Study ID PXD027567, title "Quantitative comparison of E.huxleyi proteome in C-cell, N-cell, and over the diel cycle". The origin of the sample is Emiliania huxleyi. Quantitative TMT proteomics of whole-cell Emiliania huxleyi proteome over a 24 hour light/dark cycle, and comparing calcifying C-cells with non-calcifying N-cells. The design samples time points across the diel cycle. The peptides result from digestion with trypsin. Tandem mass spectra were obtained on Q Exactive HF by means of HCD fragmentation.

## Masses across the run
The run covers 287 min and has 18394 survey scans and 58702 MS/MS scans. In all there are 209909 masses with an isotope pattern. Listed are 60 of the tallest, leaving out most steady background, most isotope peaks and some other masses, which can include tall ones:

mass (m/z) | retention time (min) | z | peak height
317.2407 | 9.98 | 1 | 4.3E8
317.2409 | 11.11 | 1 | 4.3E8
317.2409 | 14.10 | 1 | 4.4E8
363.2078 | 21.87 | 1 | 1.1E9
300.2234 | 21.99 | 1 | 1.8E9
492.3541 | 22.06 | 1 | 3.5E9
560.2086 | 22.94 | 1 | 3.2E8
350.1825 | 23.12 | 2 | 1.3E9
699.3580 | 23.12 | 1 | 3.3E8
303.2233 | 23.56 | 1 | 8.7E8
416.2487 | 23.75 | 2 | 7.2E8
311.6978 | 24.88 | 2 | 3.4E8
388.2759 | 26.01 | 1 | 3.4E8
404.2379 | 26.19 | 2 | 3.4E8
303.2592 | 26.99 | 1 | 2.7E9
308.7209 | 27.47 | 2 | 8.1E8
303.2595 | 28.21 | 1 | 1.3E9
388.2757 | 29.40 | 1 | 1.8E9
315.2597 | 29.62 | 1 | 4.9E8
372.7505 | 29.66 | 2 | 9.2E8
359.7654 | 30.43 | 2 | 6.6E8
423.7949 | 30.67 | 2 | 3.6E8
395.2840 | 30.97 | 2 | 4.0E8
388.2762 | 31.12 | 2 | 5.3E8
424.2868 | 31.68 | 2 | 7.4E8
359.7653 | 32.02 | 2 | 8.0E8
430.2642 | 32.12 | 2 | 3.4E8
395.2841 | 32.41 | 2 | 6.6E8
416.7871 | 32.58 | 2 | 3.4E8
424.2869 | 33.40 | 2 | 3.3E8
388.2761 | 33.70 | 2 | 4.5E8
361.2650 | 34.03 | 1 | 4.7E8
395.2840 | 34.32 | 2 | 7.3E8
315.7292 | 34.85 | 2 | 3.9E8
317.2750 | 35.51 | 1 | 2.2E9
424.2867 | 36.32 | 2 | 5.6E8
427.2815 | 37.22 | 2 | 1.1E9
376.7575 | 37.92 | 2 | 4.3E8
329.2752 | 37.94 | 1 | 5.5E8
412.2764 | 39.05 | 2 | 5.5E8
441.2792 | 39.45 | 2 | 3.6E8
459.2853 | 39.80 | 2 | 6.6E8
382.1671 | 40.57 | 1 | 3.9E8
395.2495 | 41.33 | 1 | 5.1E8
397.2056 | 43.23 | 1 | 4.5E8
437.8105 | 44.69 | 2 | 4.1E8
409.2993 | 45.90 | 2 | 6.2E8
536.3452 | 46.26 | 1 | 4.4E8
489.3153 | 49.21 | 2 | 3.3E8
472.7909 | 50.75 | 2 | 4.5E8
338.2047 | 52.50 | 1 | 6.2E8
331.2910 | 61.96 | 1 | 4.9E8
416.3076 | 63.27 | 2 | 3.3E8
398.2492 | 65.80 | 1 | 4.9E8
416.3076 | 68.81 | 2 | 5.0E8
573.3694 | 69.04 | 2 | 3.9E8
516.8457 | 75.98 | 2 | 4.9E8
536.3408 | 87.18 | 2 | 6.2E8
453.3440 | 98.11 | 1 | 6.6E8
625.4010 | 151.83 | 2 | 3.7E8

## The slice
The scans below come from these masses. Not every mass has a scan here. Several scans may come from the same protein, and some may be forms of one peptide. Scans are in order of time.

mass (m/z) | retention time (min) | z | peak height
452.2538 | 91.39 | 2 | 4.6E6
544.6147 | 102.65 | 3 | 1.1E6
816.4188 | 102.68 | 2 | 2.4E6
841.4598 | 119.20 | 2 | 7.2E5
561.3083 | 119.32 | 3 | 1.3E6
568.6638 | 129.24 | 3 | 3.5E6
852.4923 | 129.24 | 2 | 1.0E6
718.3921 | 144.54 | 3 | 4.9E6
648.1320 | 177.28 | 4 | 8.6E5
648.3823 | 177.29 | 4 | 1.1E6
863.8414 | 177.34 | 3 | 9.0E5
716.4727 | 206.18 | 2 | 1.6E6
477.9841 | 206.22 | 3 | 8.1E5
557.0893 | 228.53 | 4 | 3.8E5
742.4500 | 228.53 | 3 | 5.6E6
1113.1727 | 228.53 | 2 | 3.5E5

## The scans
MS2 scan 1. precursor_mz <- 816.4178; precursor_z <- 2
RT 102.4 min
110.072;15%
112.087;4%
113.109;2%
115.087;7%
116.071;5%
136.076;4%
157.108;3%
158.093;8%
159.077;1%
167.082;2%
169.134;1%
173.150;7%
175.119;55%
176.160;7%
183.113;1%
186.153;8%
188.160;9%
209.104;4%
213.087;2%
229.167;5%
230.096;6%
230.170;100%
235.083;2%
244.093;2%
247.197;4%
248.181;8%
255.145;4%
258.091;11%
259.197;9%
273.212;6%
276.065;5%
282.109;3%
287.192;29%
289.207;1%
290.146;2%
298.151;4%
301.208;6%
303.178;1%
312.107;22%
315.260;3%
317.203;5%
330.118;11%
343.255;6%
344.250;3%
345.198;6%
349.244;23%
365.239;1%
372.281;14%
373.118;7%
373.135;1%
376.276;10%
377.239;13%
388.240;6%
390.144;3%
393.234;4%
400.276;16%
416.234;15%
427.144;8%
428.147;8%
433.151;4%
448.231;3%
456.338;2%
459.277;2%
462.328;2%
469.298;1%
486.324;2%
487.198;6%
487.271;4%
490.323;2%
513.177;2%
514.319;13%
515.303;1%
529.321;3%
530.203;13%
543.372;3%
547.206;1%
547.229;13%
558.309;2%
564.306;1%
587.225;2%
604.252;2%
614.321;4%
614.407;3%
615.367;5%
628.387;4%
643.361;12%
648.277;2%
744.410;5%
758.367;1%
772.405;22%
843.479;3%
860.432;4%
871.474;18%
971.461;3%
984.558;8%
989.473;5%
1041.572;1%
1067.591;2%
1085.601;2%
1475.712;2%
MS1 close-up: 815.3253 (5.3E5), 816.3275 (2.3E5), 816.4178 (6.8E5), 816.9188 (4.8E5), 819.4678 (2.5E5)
Fragment matches: 175.119 -> y1, 290.146 -> y2, 547.229 -> y4, 648.277 -> y5, 860.432 -> y7, 989.473 -> y8, 287.192 -> b1, 400.276 -> b2, 514.319 -> b3, 643.361 -> b4, 772.405 -> b5, 871.474 -> b6, 984.558 -> b7, 1085.601 -> b8, 157.108 -> y1-H2O, 158.093 -> y1-NH3, 433.151 -> y3-NH3, 530.203 -> y4-NH3, 971.461 -> y8-H2O, 1067.591 -> b8-H2O, 259.197 -> a1, 372.281 -> a2, 486.324 -> a3, 615.367 -> a4, 744.410 -> a5, 843.479 -> a6, 373.118 -> PC[Carbamidomethyl]D internal, 373.135 -> NEE internal, 112.087 -> R-NH3 immonium, 230.170 -> intact tag
Call: [TMT6plex]-GLNEEVLTPC[Carbamidomethyl]DR [high, 99%]
Protein: Acyl-CoA dehydrogenase (EHUX00137_LOCUS25978, A0A7S3SSN3)

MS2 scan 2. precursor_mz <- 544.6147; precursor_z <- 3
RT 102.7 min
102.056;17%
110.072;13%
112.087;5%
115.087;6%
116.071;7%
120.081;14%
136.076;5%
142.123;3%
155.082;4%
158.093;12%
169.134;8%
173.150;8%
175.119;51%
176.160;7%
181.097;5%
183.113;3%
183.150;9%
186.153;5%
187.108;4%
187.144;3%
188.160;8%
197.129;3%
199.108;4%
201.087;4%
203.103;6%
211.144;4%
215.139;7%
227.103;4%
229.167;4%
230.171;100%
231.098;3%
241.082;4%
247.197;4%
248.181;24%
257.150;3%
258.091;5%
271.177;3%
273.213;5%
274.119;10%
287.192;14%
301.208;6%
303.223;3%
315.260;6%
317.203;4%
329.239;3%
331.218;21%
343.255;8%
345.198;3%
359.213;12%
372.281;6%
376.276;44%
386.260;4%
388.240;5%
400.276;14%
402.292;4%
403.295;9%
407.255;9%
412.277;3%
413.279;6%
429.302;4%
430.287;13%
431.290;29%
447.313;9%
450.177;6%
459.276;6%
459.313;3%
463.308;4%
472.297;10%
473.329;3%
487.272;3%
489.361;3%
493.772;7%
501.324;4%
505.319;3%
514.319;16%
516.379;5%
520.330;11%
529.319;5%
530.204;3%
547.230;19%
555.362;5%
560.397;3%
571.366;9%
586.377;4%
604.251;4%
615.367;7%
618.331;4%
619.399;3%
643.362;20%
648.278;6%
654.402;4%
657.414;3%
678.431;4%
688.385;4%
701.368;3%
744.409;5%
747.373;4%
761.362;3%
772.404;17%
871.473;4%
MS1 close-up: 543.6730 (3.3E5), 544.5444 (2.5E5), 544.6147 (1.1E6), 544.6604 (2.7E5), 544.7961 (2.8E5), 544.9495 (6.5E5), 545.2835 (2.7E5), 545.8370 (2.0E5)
The same neutral mass as scan 1, in a different charge state and at about the same time. Recurring here: scan 1's b2, b3, b4, b5, b6, y1, y4 and y5.
Fragment matches: 175.119 -> y1, 450.177 -> y3, 547.230 -> y4, 274.119 -> y4 2+, 648.278 -> y5, 761.362 -> y6, 287.192 -> b1, 400.276 -> b2, 514.319 -> b3, 643.362 -> b4, 772.404 -> b5, 871.473 -> b6, 158.093 -> y1-NH3, 530.204 -> y4-NH3, 372.281 -> a2, 615.367 -> a4, 744.409 -> a5, 102.056 -> E immonium, 112.087 -> R-NH3 immonium, 230.171 -> intact tag
Call: [TMT6plex]-GLNEEVLTPC[Carbamidomethyl]DR [high, 99%]
Protein: Acyl-CoA dehydrogenase (EHUX00137_LOCUS25978, A0A7S3SSN3)

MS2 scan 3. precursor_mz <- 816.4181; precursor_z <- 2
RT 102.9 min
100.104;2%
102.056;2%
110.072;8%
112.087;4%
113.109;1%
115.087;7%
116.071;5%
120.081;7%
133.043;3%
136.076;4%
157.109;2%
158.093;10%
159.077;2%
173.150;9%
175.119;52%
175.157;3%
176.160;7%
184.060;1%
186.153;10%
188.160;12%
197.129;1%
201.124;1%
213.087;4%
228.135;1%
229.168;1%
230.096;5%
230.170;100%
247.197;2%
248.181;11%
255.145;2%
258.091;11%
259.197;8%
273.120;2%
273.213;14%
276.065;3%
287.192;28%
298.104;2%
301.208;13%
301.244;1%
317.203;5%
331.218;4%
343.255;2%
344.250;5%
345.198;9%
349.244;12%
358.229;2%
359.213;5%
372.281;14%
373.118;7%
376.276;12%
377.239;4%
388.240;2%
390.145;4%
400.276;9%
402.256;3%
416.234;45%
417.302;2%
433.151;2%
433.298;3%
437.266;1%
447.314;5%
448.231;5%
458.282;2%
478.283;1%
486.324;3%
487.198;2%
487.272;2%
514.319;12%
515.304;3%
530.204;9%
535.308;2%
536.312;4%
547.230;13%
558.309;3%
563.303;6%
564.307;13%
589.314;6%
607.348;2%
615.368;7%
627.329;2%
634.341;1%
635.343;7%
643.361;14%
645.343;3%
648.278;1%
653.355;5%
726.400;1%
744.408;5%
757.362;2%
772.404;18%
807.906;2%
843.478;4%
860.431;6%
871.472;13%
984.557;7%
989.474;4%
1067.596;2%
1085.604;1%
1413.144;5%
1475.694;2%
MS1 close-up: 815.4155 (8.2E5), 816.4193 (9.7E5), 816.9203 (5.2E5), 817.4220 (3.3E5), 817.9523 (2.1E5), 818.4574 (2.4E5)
Same precursor as scan 1. The peaks in common include scan 1's b6, b7, b8, y1, y4, y5, y7 and y8.
Fragment matches: 175.119 -> y1, 547.230 -> y4, 648.278 -> y5, 860.431 -> y7, 989.474 -> y8, 287.192 -> b1, 400.276 -> b2, 514.319 -> b3, 643.361 -> b4, 772.404 -> b5, 871.472 -> b6, 984.557 -> b7, 1085.604 -> b8, 157.109 -> y1-H2O, 158.093 -> y1-NH3, 273.120 -> y2-NH3, 433.151 -> y3-NH3, 530.204 -> y4-NH3, 1067.596 -> b8-H2O, 259.197 -> a1, 372.281 -> a2, 486.324 -> a3, 615.368 -> a4, 744.408 -> a5, 843.478 -> a6, 807.906 -> precursor-NH3 2+, 373.118 -> PC[Carbamidomethyl]D internal, 102.056 -> E immonium, 112.087 -> R-NH3 immonium, 133.043 -> C(cam) immonium, 230.170 -> intact tag
Call: [TMT6plex]-GLNEEVLTPC[Carbamidomethyl]DR [high, 99%]
Protein: Acyl-CoA dehydrogenase (EHUX00137_LOCUS25978, A0A7S3SSN3)

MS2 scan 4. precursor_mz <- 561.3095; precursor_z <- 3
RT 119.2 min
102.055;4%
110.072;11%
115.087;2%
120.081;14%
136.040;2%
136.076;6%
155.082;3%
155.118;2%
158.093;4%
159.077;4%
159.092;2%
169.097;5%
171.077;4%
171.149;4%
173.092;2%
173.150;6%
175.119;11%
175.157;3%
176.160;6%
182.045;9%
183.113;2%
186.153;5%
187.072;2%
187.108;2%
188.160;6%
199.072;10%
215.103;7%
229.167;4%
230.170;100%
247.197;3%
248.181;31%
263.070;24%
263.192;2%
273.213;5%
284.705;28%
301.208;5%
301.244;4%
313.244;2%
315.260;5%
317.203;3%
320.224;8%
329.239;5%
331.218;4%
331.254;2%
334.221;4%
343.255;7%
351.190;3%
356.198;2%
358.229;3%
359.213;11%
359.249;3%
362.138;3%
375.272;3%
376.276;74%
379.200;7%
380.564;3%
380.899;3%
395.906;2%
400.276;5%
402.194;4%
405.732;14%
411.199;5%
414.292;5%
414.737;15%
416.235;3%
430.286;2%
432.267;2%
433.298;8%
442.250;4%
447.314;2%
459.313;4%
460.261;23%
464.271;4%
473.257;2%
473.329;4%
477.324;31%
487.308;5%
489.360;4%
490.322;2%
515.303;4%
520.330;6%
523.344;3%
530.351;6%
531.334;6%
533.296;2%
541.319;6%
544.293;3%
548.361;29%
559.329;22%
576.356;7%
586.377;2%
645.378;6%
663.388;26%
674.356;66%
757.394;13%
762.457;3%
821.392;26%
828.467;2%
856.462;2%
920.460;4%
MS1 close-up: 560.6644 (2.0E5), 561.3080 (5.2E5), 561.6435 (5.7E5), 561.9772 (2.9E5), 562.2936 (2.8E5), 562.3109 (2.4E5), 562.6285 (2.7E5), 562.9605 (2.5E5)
Fragment matches: 376.276 -> y1, 477.324 -> y2, 548.361 -> y3, 663.388 -> y4, 762.457 -> y5, 359.213 -> b1, 460.261 -> b2, 559.329 -> b3, 674.356 -> b4, 821.392 -> b5, 920.460 -> b6, 359.249 -> y1-NH3, 459.313 -> y2-H2O, 530.351 -> y3-H2O, 645.378 -> y4-H2O, 442.250 -> b2-H2O, 541.319 -> b3-H2O, 757.394 -> b5-CH4SO, 856.462 -> b6-CH4SO, 331.218 -> a1, 432.267 -> a2, 531.334 -> a3, 362.138 -> VDM[Oxidation] internal, 102.055 -> E immonium, 230.170 -> intact tag
Call: [TMT6plex]-ETVDM[Oxidation]VVDATK[TMT6plex] [high, 99%]
Protein: Acyl-CoA dehydrogenase (EHUX00137_LOCUS25978, A0A7S3SSN3)

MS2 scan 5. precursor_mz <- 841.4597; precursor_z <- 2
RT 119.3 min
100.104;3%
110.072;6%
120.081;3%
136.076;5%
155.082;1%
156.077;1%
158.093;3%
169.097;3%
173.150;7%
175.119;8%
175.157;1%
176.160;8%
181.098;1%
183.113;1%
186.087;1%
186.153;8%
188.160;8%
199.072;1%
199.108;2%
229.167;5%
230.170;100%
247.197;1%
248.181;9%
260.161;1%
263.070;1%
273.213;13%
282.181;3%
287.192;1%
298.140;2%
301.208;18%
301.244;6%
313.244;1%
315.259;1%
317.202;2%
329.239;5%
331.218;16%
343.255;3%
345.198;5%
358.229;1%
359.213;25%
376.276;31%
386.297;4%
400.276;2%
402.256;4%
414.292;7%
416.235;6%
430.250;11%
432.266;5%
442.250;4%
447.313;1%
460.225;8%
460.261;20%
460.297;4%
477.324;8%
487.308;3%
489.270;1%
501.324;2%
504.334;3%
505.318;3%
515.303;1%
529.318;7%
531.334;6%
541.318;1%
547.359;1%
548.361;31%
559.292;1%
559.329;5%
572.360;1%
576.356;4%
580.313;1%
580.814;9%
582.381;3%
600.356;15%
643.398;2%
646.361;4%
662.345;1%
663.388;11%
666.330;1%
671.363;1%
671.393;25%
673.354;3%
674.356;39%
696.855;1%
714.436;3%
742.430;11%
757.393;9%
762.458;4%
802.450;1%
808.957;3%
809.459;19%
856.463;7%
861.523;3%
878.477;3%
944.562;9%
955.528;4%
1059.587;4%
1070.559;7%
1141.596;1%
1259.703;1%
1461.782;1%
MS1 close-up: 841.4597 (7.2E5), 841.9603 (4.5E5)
Same neutral mass as scan 4, at another charge and at about the same time. Recurring here: scan 4's b2, b3, b4, y1, y2, y3, y4 and y5.
Fragment matches: 376.276 -> y1, 477.324 -> y2, 548.361 -> y3, 663.388 -> y4, 762.458 -> y5, 861.523 -> y6, 359.213 -> b1, 460.261 -> b2, 559.329 -> b3, 674.356 -> b4, 460.297 -> y2-NH3, 646.361 -> y4-NH3, 944.562 -> y7-CH4SO, 1059.587 -> y8-CH4SO, 1259.703 -> y10-CH4SO, 442.250 -> b2-H2O, 541.318 -> b3-H2O, 757.393 -> b5-CH4SO, 856.463 -> b6-CH4SO, 955.528 -> b7-CH4SO, 1070.559 -> b8-CH4SO, 1141.596 -> b9-CH4SO, 331.218 -> a1, 432.266 -> a2, 531.334 -> a3, 809.459 -> precursor-CH4SO 2+, 230.170 -> intact tag
Call: [TMT6plex]-ETVDM[Oxidation]VVDATK[TMT6plex] [high, 99%]
Protein: Acyl-CoA dehydrogenase (EHUX00137_LOCUS25978, A0A7S3SSN3)

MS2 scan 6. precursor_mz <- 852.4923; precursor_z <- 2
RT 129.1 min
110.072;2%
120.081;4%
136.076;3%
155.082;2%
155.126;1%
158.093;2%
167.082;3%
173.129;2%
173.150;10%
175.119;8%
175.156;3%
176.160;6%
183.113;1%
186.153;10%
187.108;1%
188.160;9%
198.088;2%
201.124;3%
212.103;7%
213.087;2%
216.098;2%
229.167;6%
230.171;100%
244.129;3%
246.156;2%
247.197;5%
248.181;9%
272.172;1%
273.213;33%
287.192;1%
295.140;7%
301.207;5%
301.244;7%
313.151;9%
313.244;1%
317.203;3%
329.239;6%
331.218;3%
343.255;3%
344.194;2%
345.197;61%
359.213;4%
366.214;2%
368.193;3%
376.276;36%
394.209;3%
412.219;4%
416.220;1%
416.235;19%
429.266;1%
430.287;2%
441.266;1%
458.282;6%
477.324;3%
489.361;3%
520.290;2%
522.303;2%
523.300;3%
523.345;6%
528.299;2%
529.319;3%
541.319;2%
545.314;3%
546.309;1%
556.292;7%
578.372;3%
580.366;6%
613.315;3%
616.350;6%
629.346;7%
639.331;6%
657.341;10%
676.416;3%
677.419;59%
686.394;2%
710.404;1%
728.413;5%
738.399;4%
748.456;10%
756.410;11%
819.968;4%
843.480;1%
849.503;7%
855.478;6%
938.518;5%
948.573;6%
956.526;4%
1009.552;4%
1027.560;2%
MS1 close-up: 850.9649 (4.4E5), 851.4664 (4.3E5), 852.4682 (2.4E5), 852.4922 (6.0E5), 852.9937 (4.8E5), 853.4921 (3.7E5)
Fragment matches: 376.276 -> y1, 523.345 -> y2, 580.366 -> y3, 677.419 -> y4, 748.456 -> y5, 849.503 -> y6, 948.573 -> y7, 345.197 -> b1, 556.292 -> b3, 657.341 -> b4, 756.410 -> b5, 855.478 -> b6, 956.526 -> b7, 1027.560 -> b8, 639.331 -> b4-H2O, 738.399 -> b5-H2O, 938.518 -> b7-H2O, 1009.552 -> b8-H2O, 317.203 -> a1, 528.299 -> a3, 629.346 -> a4, 728.413 -> a5, 843.480 -> precursor-H2O 2+, 155.082 -> PG internal, 173.129 -> TV-CO internal, 183.113 -> TV-H2O internal, 198.088 -> NT-H2O internal, 201.124 -> TV internal, 212.103 -> PN internal, 216.098 -> NT internal, 295.140 -> PNT-H2O internal, 313.151 -> PNT internal, 412.219 -> PNTV internal, 120.081 -> F immonium, 230.171 -> intact tag
Call: [TMT6plex]-DPNTVVTAPGFK[TMT6plex] [high, 99%]
Protein: Acyl-CoA dehydrogenase (EHUX00137_LOCUS25978, A0A7S3SSN3)

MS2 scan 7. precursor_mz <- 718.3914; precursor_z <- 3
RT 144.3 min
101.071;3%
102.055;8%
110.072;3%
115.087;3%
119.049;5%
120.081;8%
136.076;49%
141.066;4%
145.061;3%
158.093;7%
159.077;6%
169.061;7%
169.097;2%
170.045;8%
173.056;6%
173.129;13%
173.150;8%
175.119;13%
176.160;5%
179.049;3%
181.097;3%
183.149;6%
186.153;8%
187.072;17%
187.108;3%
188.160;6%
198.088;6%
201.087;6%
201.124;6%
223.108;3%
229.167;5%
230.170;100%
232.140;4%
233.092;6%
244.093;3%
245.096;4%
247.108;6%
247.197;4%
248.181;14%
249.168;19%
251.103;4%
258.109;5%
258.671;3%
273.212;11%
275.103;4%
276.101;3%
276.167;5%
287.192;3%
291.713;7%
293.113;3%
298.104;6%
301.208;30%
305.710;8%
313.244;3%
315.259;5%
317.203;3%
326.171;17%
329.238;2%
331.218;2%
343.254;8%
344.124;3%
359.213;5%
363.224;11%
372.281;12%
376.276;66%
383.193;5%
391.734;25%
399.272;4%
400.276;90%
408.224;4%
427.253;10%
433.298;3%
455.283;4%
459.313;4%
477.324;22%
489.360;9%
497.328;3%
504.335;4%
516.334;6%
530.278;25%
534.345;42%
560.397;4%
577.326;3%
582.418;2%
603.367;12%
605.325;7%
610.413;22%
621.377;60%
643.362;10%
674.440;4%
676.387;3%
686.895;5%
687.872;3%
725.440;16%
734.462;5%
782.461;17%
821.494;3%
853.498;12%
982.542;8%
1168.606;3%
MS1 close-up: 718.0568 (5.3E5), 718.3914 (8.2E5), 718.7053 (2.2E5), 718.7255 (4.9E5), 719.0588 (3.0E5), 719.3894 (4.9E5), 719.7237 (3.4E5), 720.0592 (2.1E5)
Fragment matches: 376.276 -> y1, 477.324 -> y2, 534.345 -> y3, 621.377 -> y4, 734.462 -> y5, 821.494 -> y6, 301.208 -> b1, 400.276 -> b2, 497.328 -> b3, 610.413 -> b4, 725.440 -> b5, 782.461 -> b6, 853.498 -> b7, 982.542 -> b8, 1168.606 -> b10, 459.313 -> y2-H2O, 516.334 -> y3-H2O, 258.671 -> y3-H2O 2+, 603.367 -> y4-H2O, 273.212 -> a1, 372.281 -> a2, 582.418 -> a4, 141.066 -> GT-H2O internal, 145.061 -> SG internal, 159.077 -> GT internal, 169.061 -> EG-H2O internal, 173.056 -> DG internal, 173.129 -> SI-CO internal, 187.072 -> EG internal, 201.087 -> AE internal, 201.124 -> SI internal, 223.108 -> YS-CO internal, 233.092 -> YS-H2O internal, 244.093 -> DGA internal, 251.103 -> YS internal, 258.109 -> GAE internal, 275.103 -> EY-H2O internal, 293.113 -> EY internal, 326.171 -> PID internal, 383.193 -> PIDG internal, 102.055 -> E immonium, 136.076 -> Y immonium, 230.170 -> intact tag
Call: [TMT6plex]-AVPIDGAEGEYSISGTK[TMT6plex] with an M+1 precursor [high, 99%]
Protein: Acyl-CoA dehydrogenase (EHUX00137_LOCUS25978, A0A7S3SSN3)

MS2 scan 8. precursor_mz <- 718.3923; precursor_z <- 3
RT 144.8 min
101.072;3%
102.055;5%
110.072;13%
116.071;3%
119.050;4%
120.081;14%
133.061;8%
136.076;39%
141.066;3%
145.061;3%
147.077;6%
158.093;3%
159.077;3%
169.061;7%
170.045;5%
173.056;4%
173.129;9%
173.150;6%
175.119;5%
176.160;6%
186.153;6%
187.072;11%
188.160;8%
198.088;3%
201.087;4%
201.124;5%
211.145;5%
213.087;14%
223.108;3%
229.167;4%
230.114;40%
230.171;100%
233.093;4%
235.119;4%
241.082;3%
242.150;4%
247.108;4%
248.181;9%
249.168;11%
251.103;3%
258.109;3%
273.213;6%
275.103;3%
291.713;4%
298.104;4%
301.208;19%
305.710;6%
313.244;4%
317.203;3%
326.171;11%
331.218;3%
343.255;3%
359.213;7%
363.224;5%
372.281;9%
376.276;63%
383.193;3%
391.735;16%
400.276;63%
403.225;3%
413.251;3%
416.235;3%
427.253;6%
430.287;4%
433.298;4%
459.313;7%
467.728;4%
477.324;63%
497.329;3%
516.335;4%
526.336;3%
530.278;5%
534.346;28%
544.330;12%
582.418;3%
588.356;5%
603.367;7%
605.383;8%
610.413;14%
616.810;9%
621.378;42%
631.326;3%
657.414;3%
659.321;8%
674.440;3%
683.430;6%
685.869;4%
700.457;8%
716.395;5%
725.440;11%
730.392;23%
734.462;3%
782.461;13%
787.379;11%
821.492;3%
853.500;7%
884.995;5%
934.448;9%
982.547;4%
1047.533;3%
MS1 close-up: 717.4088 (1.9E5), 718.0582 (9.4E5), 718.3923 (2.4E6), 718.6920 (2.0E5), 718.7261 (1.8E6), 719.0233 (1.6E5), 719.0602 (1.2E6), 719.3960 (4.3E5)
Fragment matches: 376.276 -> y1, 477.324 -> y2, 534.346 -> y3, 621.378 -> y4, 734.462 -> y5, 821.492 -> y6, 301.208 -> b1, 400.276 -> b2, 497.329 -> b3, 610.413 -> b4, 725.440 -> b5, 782.461 -> b6, 853.500 -> b7, 982.547 -> b8, 459.313 -> y2-H2O, 516.335 -> y3-H2O, 603.367 -> y4-H2O, 273.213 -> a1, 372.281 -> a2, 582.418 -> a4, 141.066 -> GT-H2O internal, 145.061 -> SG internal, 159.077 -> GT internal, 169.061 -> EG-H2O internal, 173.056 -> DG internal, 173.129 -> SI-CO internal, 187.072 -> EG internal, 201.087 -> AE internal, 201.124 -> SI internal, 211.145 -> PI internal, 223.108 -> YS-CO internal, 233.093 -> YS-H2O internal, 251.103 -> YS internal, 258.109 -> GAE internal, 326.171 -> PID internal, 383.193 -> PIDG internal, 102.055 -> E immonium, 136.076 -> Y immonium, 230.171 -> intact tag
Call: [TMT6plex]-AVPIDGAEGEYSISGTK[TMT6plex] with an M+1 precursor [high, 99%]
Protein: Acyl-CoA dehydrogenase (EHUX00137_LOCUS25978, A0A7S3SSN3)

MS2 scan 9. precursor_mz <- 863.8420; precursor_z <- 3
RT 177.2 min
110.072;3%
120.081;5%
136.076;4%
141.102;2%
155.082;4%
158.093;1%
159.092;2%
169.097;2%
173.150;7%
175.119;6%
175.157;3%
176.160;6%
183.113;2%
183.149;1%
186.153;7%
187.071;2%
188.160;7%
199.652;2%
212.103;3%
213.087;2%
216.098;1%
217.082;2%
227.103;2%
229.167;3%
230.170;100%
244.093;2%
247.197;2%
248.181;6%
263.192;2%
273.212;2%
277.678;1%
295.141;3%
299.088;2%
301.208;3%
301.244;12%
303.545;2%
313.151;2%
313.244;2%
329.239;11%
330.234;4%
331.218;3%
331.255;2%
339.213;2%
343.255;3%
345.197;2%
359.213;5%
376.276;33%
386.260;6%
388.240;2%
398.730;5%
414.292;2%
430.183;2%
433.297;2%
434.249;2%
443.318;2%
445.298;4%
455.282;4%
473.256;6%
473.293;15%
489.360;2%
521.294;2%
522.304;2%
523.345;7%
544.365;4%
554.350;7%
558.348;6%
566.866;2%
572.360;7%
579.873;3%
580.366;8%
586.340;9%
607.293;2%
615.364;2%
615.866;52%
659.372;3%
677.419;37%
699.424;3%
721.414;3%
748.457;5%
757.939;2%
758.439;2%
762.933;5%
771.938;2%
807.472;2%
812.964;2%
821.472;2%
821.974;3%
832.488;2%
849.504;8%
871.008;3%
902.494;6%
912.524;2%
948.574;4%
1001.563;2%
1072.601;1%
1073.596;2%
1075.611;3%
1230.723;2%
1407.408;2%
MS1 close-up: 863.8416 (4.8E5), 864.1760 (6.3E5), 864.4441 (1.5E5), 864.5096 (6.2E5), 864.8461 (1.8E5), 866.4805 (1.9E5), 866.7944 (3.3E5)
Relative to scan 6, this peptide measures about 885.53 Da heavier. Recurring here: that scan's y1, y2, y3, y4, y5, y6 and y7. Moved by the same mass: scan 6's b1 to 1230.723 (b7 here).
Fragment matches: 376.276 -> y1, 523.345 -> y2, 580.366 -> y3, 677.419 -> y4, 339.213 -> y4 2+, 748.457 -> y5, 849.504 -> y6, 948.574 -> y7, 329.239 -> b1, 386.260 -> b2, 473.293 -> b3, 572.360 -> b4, 758.439 -> b5, 558.348 -> b6 2+, 1230.723 -> b7, 615.866 -> b7 2+, 721.414 -> b9 2+, 771.938 -> b10 2+, 821.472 -> b11 2+, 871.008 -> b12 2+, 455.282 -> b3-H2O, 554.350 -> b4-H2O, 762.933 -> b10-H2O 2+, 812.964 -> b11-NH3 2+, 912.524 -> b13-H2O 2+, 301.244 -> a1, 445.298 -> a3, 544.365 -> a4, 141.102 -> AP-CO internal, 155.082 -> PG internal, 169.097 -> AP internal, 212.103 -> PN internal, 213.087 -> DP internal, 216.098 -> NT internal, 295.141 -> PNT-H2O internal, 313.151 -> PNT internal, 659.372 -> WK[TMT6plex]D internal, 120.081 -> F immonium, 159.092 -> W immonium, 230.170 -> intact tag, 821.974 -> b11 2+ iso1
Call: [TMT6plex]-VGSVWK[TMT6plex]DPNTVVTAPGFK[TMT6plex] [high, 99%]
Protein: Acyl-CoA dehydrogenase (EHUX00137_LOCUS25978, A0A7S3SSN3)

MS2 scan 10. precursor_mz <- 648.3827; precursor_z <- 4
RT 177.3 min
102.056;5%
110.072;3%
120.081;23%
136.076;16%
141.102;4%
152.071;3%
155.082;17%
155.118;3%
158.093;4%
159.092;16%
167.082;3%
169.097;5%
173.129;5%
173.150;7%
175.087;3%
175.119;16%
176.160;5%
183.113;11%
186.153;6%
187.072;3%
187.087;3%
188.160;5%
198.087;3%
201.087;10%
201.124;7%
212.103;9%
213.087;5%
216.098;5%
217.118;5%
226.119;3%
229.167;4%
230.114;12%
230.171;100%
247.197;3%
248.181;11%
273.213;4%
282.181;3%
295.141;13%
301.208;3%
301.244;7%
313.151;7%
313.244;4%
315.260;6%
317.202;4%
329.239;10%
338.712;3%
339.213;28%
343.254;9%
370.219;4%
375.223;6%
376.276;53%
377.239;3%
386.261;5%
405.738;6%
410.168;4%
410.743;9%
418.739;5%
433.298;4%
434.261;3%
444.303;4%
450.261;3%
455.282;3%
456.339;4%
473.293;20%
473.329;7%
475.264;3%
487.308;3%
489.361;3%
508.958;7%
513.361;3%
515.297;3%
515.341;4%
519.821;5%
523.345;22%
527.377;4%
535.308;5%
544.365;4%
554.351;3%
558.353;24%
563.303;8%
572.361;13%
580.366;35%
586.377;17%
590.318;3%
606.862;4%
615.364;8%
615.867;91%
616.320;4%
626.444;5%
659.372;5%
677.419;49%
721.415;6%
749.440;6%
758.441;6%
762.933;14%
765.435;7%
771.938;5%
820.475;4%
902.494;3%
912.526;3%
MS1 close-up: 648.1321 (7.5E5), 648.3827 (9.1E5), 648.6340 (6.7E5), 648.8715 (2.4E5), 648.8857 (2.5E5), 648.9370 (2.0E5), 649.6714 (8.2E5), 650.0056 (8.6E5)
Fragment matches: 376.276 -> y1, 523.345 -> y2, 580.366 -> y3, 677.419 -> y4, 339.213 -> y4 2+, 329.239 -> b1, 386.261 -> b2, 473.293 -> b3, 572.361 -> b4, 758.441 -> b5, 558.353 -> b6 2+, 615.867 -> b7 2+, 721.415 -> b9 2+, 771.938 -> b10 2+, 455.282 -> b3-H2O, 554.351 -> b4-H2O, 606.862 -> b7-H2O 2+, 762.933 -> b10-H2O 2+, 912.526 -> b13-H2O 2+, 301.244 -> a1, 544.365 -> a4, 141.102 -> AP-CO internal, 155.082 -> PG internal, 169.097 -> AP internal, 173.129 -> TV-CO internal, 183.113 -> TV-H2O internal, 198.087 -> NT-H2O internal, 201.124 -> TV internal, 212.103 -> PN internal, 213.087 -> DP internal, 216.098 -> NT internal, 226.119 -> APG internal, 295.141 -> PNT-H2O internal, 313.151 -> PNT internal, 659.372 -> WK[TMT6plex]D internal, 120.081 -> F immonium, 159.092 -> W immonium, 230.171 -> intact tag
Call: [TMT6plex]-VGSVWK[TMT6plex]DPNTVVTAPGFK[TMT6plex] with an M+1 precursor [high, 99%]
Protein: Acyl-CoA dehydrogenase (EHUX00137_LOCUS25978, A0A7S3SSN3)

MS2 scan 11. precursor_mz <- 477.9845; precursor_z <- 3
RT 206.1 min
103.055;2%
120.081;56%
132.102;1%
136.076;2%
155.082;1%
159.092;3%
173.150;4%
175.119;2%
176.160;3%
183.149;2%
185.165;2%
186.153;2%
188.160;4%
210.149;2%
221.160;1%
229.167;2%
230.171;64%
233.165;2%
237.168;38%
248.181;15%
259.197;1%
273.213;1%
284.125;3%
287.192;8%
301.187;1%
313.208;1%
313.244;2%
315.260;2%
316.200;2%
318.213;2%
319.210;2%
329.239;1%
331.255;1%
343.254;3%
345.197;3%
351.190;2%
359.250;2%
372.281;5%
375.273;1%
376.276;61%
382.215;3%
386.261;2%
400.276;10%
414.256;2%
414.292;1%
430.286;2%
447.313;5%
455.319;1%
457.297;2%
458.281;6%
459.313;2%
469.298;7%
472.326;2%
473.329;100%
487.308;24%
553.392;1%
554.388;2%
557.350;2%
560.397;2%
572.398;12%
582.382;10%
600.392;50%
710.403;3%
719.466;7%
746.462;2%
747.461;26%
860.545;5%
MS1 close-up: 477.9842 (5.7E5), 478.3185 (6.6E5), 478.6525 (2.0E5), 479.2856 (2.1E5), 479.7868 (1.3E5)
Fragment matches: 376.276 -> y1, 473.329 -> y2, 237.168 -> y2 2+, 572.398 -> y3, 287.192 -> b1, 400.276 -> b2, 487.308 -> b3, 600.392 -> b4, 747.461 -> b5, 860.545 -> b6, 359.250 -> y1-NH3, 455.319 -> y2-H2O, 554.388 -> y3-H2O, 469.298 -> b3-H2O, 582.382 -> b4-H2O, 259.197 -> a1, 372.281 -> a2, 459.313 -> a3, 719.466 -> a5, 120.081 -> F immonium, 230.171 -> intact tag
Call: [TMT6plex]-GISLFLVPK[TMT6plex] [high, 98%]
Protein: Acyl-CoA dehydrogenase (EHUX00137_LOCUS25978, A0A7S3SSN3)

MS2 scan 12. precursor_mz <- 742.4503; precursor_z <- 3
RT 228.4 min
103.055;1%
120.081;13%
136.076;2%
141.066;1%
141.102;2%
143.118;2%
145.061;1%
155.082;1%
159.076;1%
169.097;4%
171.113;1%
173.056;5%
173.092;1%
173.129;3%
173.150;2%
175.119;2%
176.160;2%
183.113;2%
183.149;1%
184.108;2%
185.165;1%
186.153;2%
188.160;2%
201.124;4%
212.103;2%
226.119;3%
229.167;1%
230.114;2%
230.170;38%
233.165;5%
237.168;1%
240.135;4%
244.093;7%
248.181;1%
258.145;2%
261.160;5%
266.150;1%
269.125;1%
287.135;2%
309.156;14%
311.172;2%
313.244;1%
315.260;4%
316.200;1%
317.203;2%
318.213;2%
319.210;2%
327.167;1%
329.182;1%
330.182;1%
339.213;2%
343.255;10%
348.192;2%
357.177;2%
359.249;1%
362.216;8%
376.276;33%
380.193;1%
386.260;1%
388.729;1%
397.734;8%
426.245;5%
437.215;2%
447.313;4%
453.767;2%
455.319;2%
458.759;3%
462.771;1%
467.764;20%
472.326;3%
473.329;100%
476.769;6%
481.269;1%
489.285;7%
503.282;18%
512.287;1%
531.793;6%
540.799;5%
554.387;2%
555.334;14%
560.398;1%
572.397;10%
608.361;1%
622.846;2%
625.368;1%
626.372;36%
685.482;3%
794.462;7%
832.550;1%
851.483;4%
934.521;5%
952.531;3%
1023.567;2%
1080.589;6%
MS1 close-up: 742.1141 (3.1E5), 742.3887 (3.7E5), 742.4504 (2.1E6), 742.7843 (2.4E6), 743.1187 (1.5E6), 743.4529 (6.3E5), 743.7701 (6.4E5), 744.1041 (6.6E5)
Against scan 11, this peptide measures about 793.40 Da heavier. Shared peaks include scan 11's y1, y2, y2 2+ and y3. Moved by the same mass: that scan's b1 to 1080.589 (b10 here).
Fragment matches: 376.276 -> y1, 473.329 -> y2, 237.168 -> y2 2+, 572.397 -> y3, 685.482 -> y4, 832.550 -> y5, 343.255 -> b1, 555.334 -> b3, 626.372 -> b4, 794.462 -> b6, 851.483 -> b7, 952.531 -> b8, 1023.567 -> b9, 1080.589 -> b10, 359.249 -> y1-NH3, 455.319 -> y2-H2O, 554.387 -> y3-H2O, 608.361 -> b4-H2O, 934.521 -> b8-H2O, 315.260 -> a1, 141.066 -> GT-H2O internal, 141.102 -> AP-CO internal, 143.118 -> GI-CO internal, 155.082 -> TA-H2O internal, 159.076 -> GT internal, 169.097 -> AP internal, 171.113 -> GI internal, 173.092 -> TA internal, 173.129 -> IS-CO internal, 183.113 -> IS-H2O internal, 201.124 -> IS internal, 212.103 -> AGT-H2O internal, 226.119 -> PAG internal, 230.114 -> AGT internal, 233.165 -> LF-CO internal, 240.135 -> APA internal, 258.145 -> GIS internal, 261.160 -> LF internal, 287.135 -> GTAG internal, 327.167 -> PAGT internal, 329.182 -> AGIS internal, 330.182 -> SLF-H2O internal, 348.192 -> SLF internal, 120.081 -> F immonium, 230.170 -> intact tag
Call: [TMT6plex]-LPDAPAGTAGISLFLVPK[TMT6plex] [high, 99%]
Protein: Acyl-CoA dehydrogenase (EHUX00137_LOCUS25978, A0A7S3SSN3)

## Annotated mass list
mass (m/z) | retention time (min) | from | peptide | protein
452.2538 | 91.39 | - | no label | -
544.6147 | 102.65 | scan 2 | [TMT6plex]-GLNEEVLTPC[Carbamidomethyl]DR | Acyl-CoA dehydrogenase (A0A7S3SSN3)
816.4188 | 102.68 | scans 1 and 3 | [TMT6plex]-GLNEEVLTPC[Carbamidomethyl]DR | Acyl-CoA dehydrogenase (A0A7S3SSN3)
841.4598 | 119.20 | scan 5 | [TMT6plex]-ETVDM[Oxidation]VVDATK[TMT6plex] | Acyl-CoA dehydrogenase (A0A7S3SSN3)
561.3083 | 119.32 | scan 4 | [TMT6plex]-ETVDM[Oxidation]VVDATK[TMT6plex] | Acyl-CoA dehydrogenase (A0A7S3SSN3)
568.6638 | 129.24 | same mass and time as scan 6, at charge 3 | [TMT6plex]-DPNTVVTAPGFK[TMT6plex] | Acyl-CoA dehydrogenase (A0A7S3SSN3)
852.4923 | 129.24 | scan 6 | [TMT6plex]-DPNTVVTAPGFK[TMT6plex] | Acyl-CoA dehydrogenase (A0A7S3SSN3)
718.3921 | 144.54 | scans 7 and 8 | [TMT6plex]-AVPIDGAEGEYSISGTK[TMT6plex] with an M+1 precursor | Acyl-CoA dehydrogenase (A0A7S3SSN3)
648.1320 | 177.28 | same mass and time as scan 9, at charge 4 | [TMT6plex]-VGSVWK[TMT6plex]DPNTVVTAPGFK[TMT6plex] | Acyl-CoA dehydrogenase (A0A7S3SSN3)
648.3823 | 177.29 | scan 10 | [TMT6plex]-VGSVWK[TMT6plex]DPNTVVTAPGFK[TMT6plex] with an M+1 precursor | Acyl-CoA dehydrogenase (A0A7S3SSN3)
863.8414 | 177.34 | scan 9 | [TMT6plex]-VGSVWK[TMT6plex]DPNTVVTAPGFK[TMT6plex] | Acyl-CoA dehydrogenase (A0A7S3SSN3)
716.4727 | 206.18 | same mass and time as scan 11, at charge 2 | [TMT6plex]-GISLFLVPK[TMT6plex] | Acyl-CoA dehydrogenase (A0A7S3SSN3)
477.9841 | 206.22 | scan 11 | [TMT6plex]-GISLFLVPK[TMT6plex] | Acyl-CoA dehydrogenase (A0A7S3SSN3)
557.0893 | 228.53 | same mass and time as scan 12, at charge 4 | [TMT6plex]-LPDAPAGTAGISLFLVPK[TMT6plex] | Acyl-CoA dehydrogenase (A0A7S3SSN3)
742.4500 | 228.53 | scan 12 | [TMT6plex]-LPDAPAGTAGISLFLVPK[TMT6plex] | Acyl-CoA dehydrogenase (A0A7S3SSN3)
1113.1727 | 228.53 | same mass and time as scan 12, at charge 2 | [TMT6plex]-LPDAPAGTAGISLFLVPK[TMT6plex] | Acyl-CoA dehydrogenase (A0A7S3SSN3)

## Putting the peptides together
- Scans 1, 2, 3, 4, 5, 6, 7, 8, 9, 10, 11 and 12: 7 peptides of Acyl-CoA dehydrogenase (EHUX00137_LOCUS25978, A0A7S3SSN3). These scans cover residues 89-111, 128-145, 246-262 and 284-301 of its 544 residues.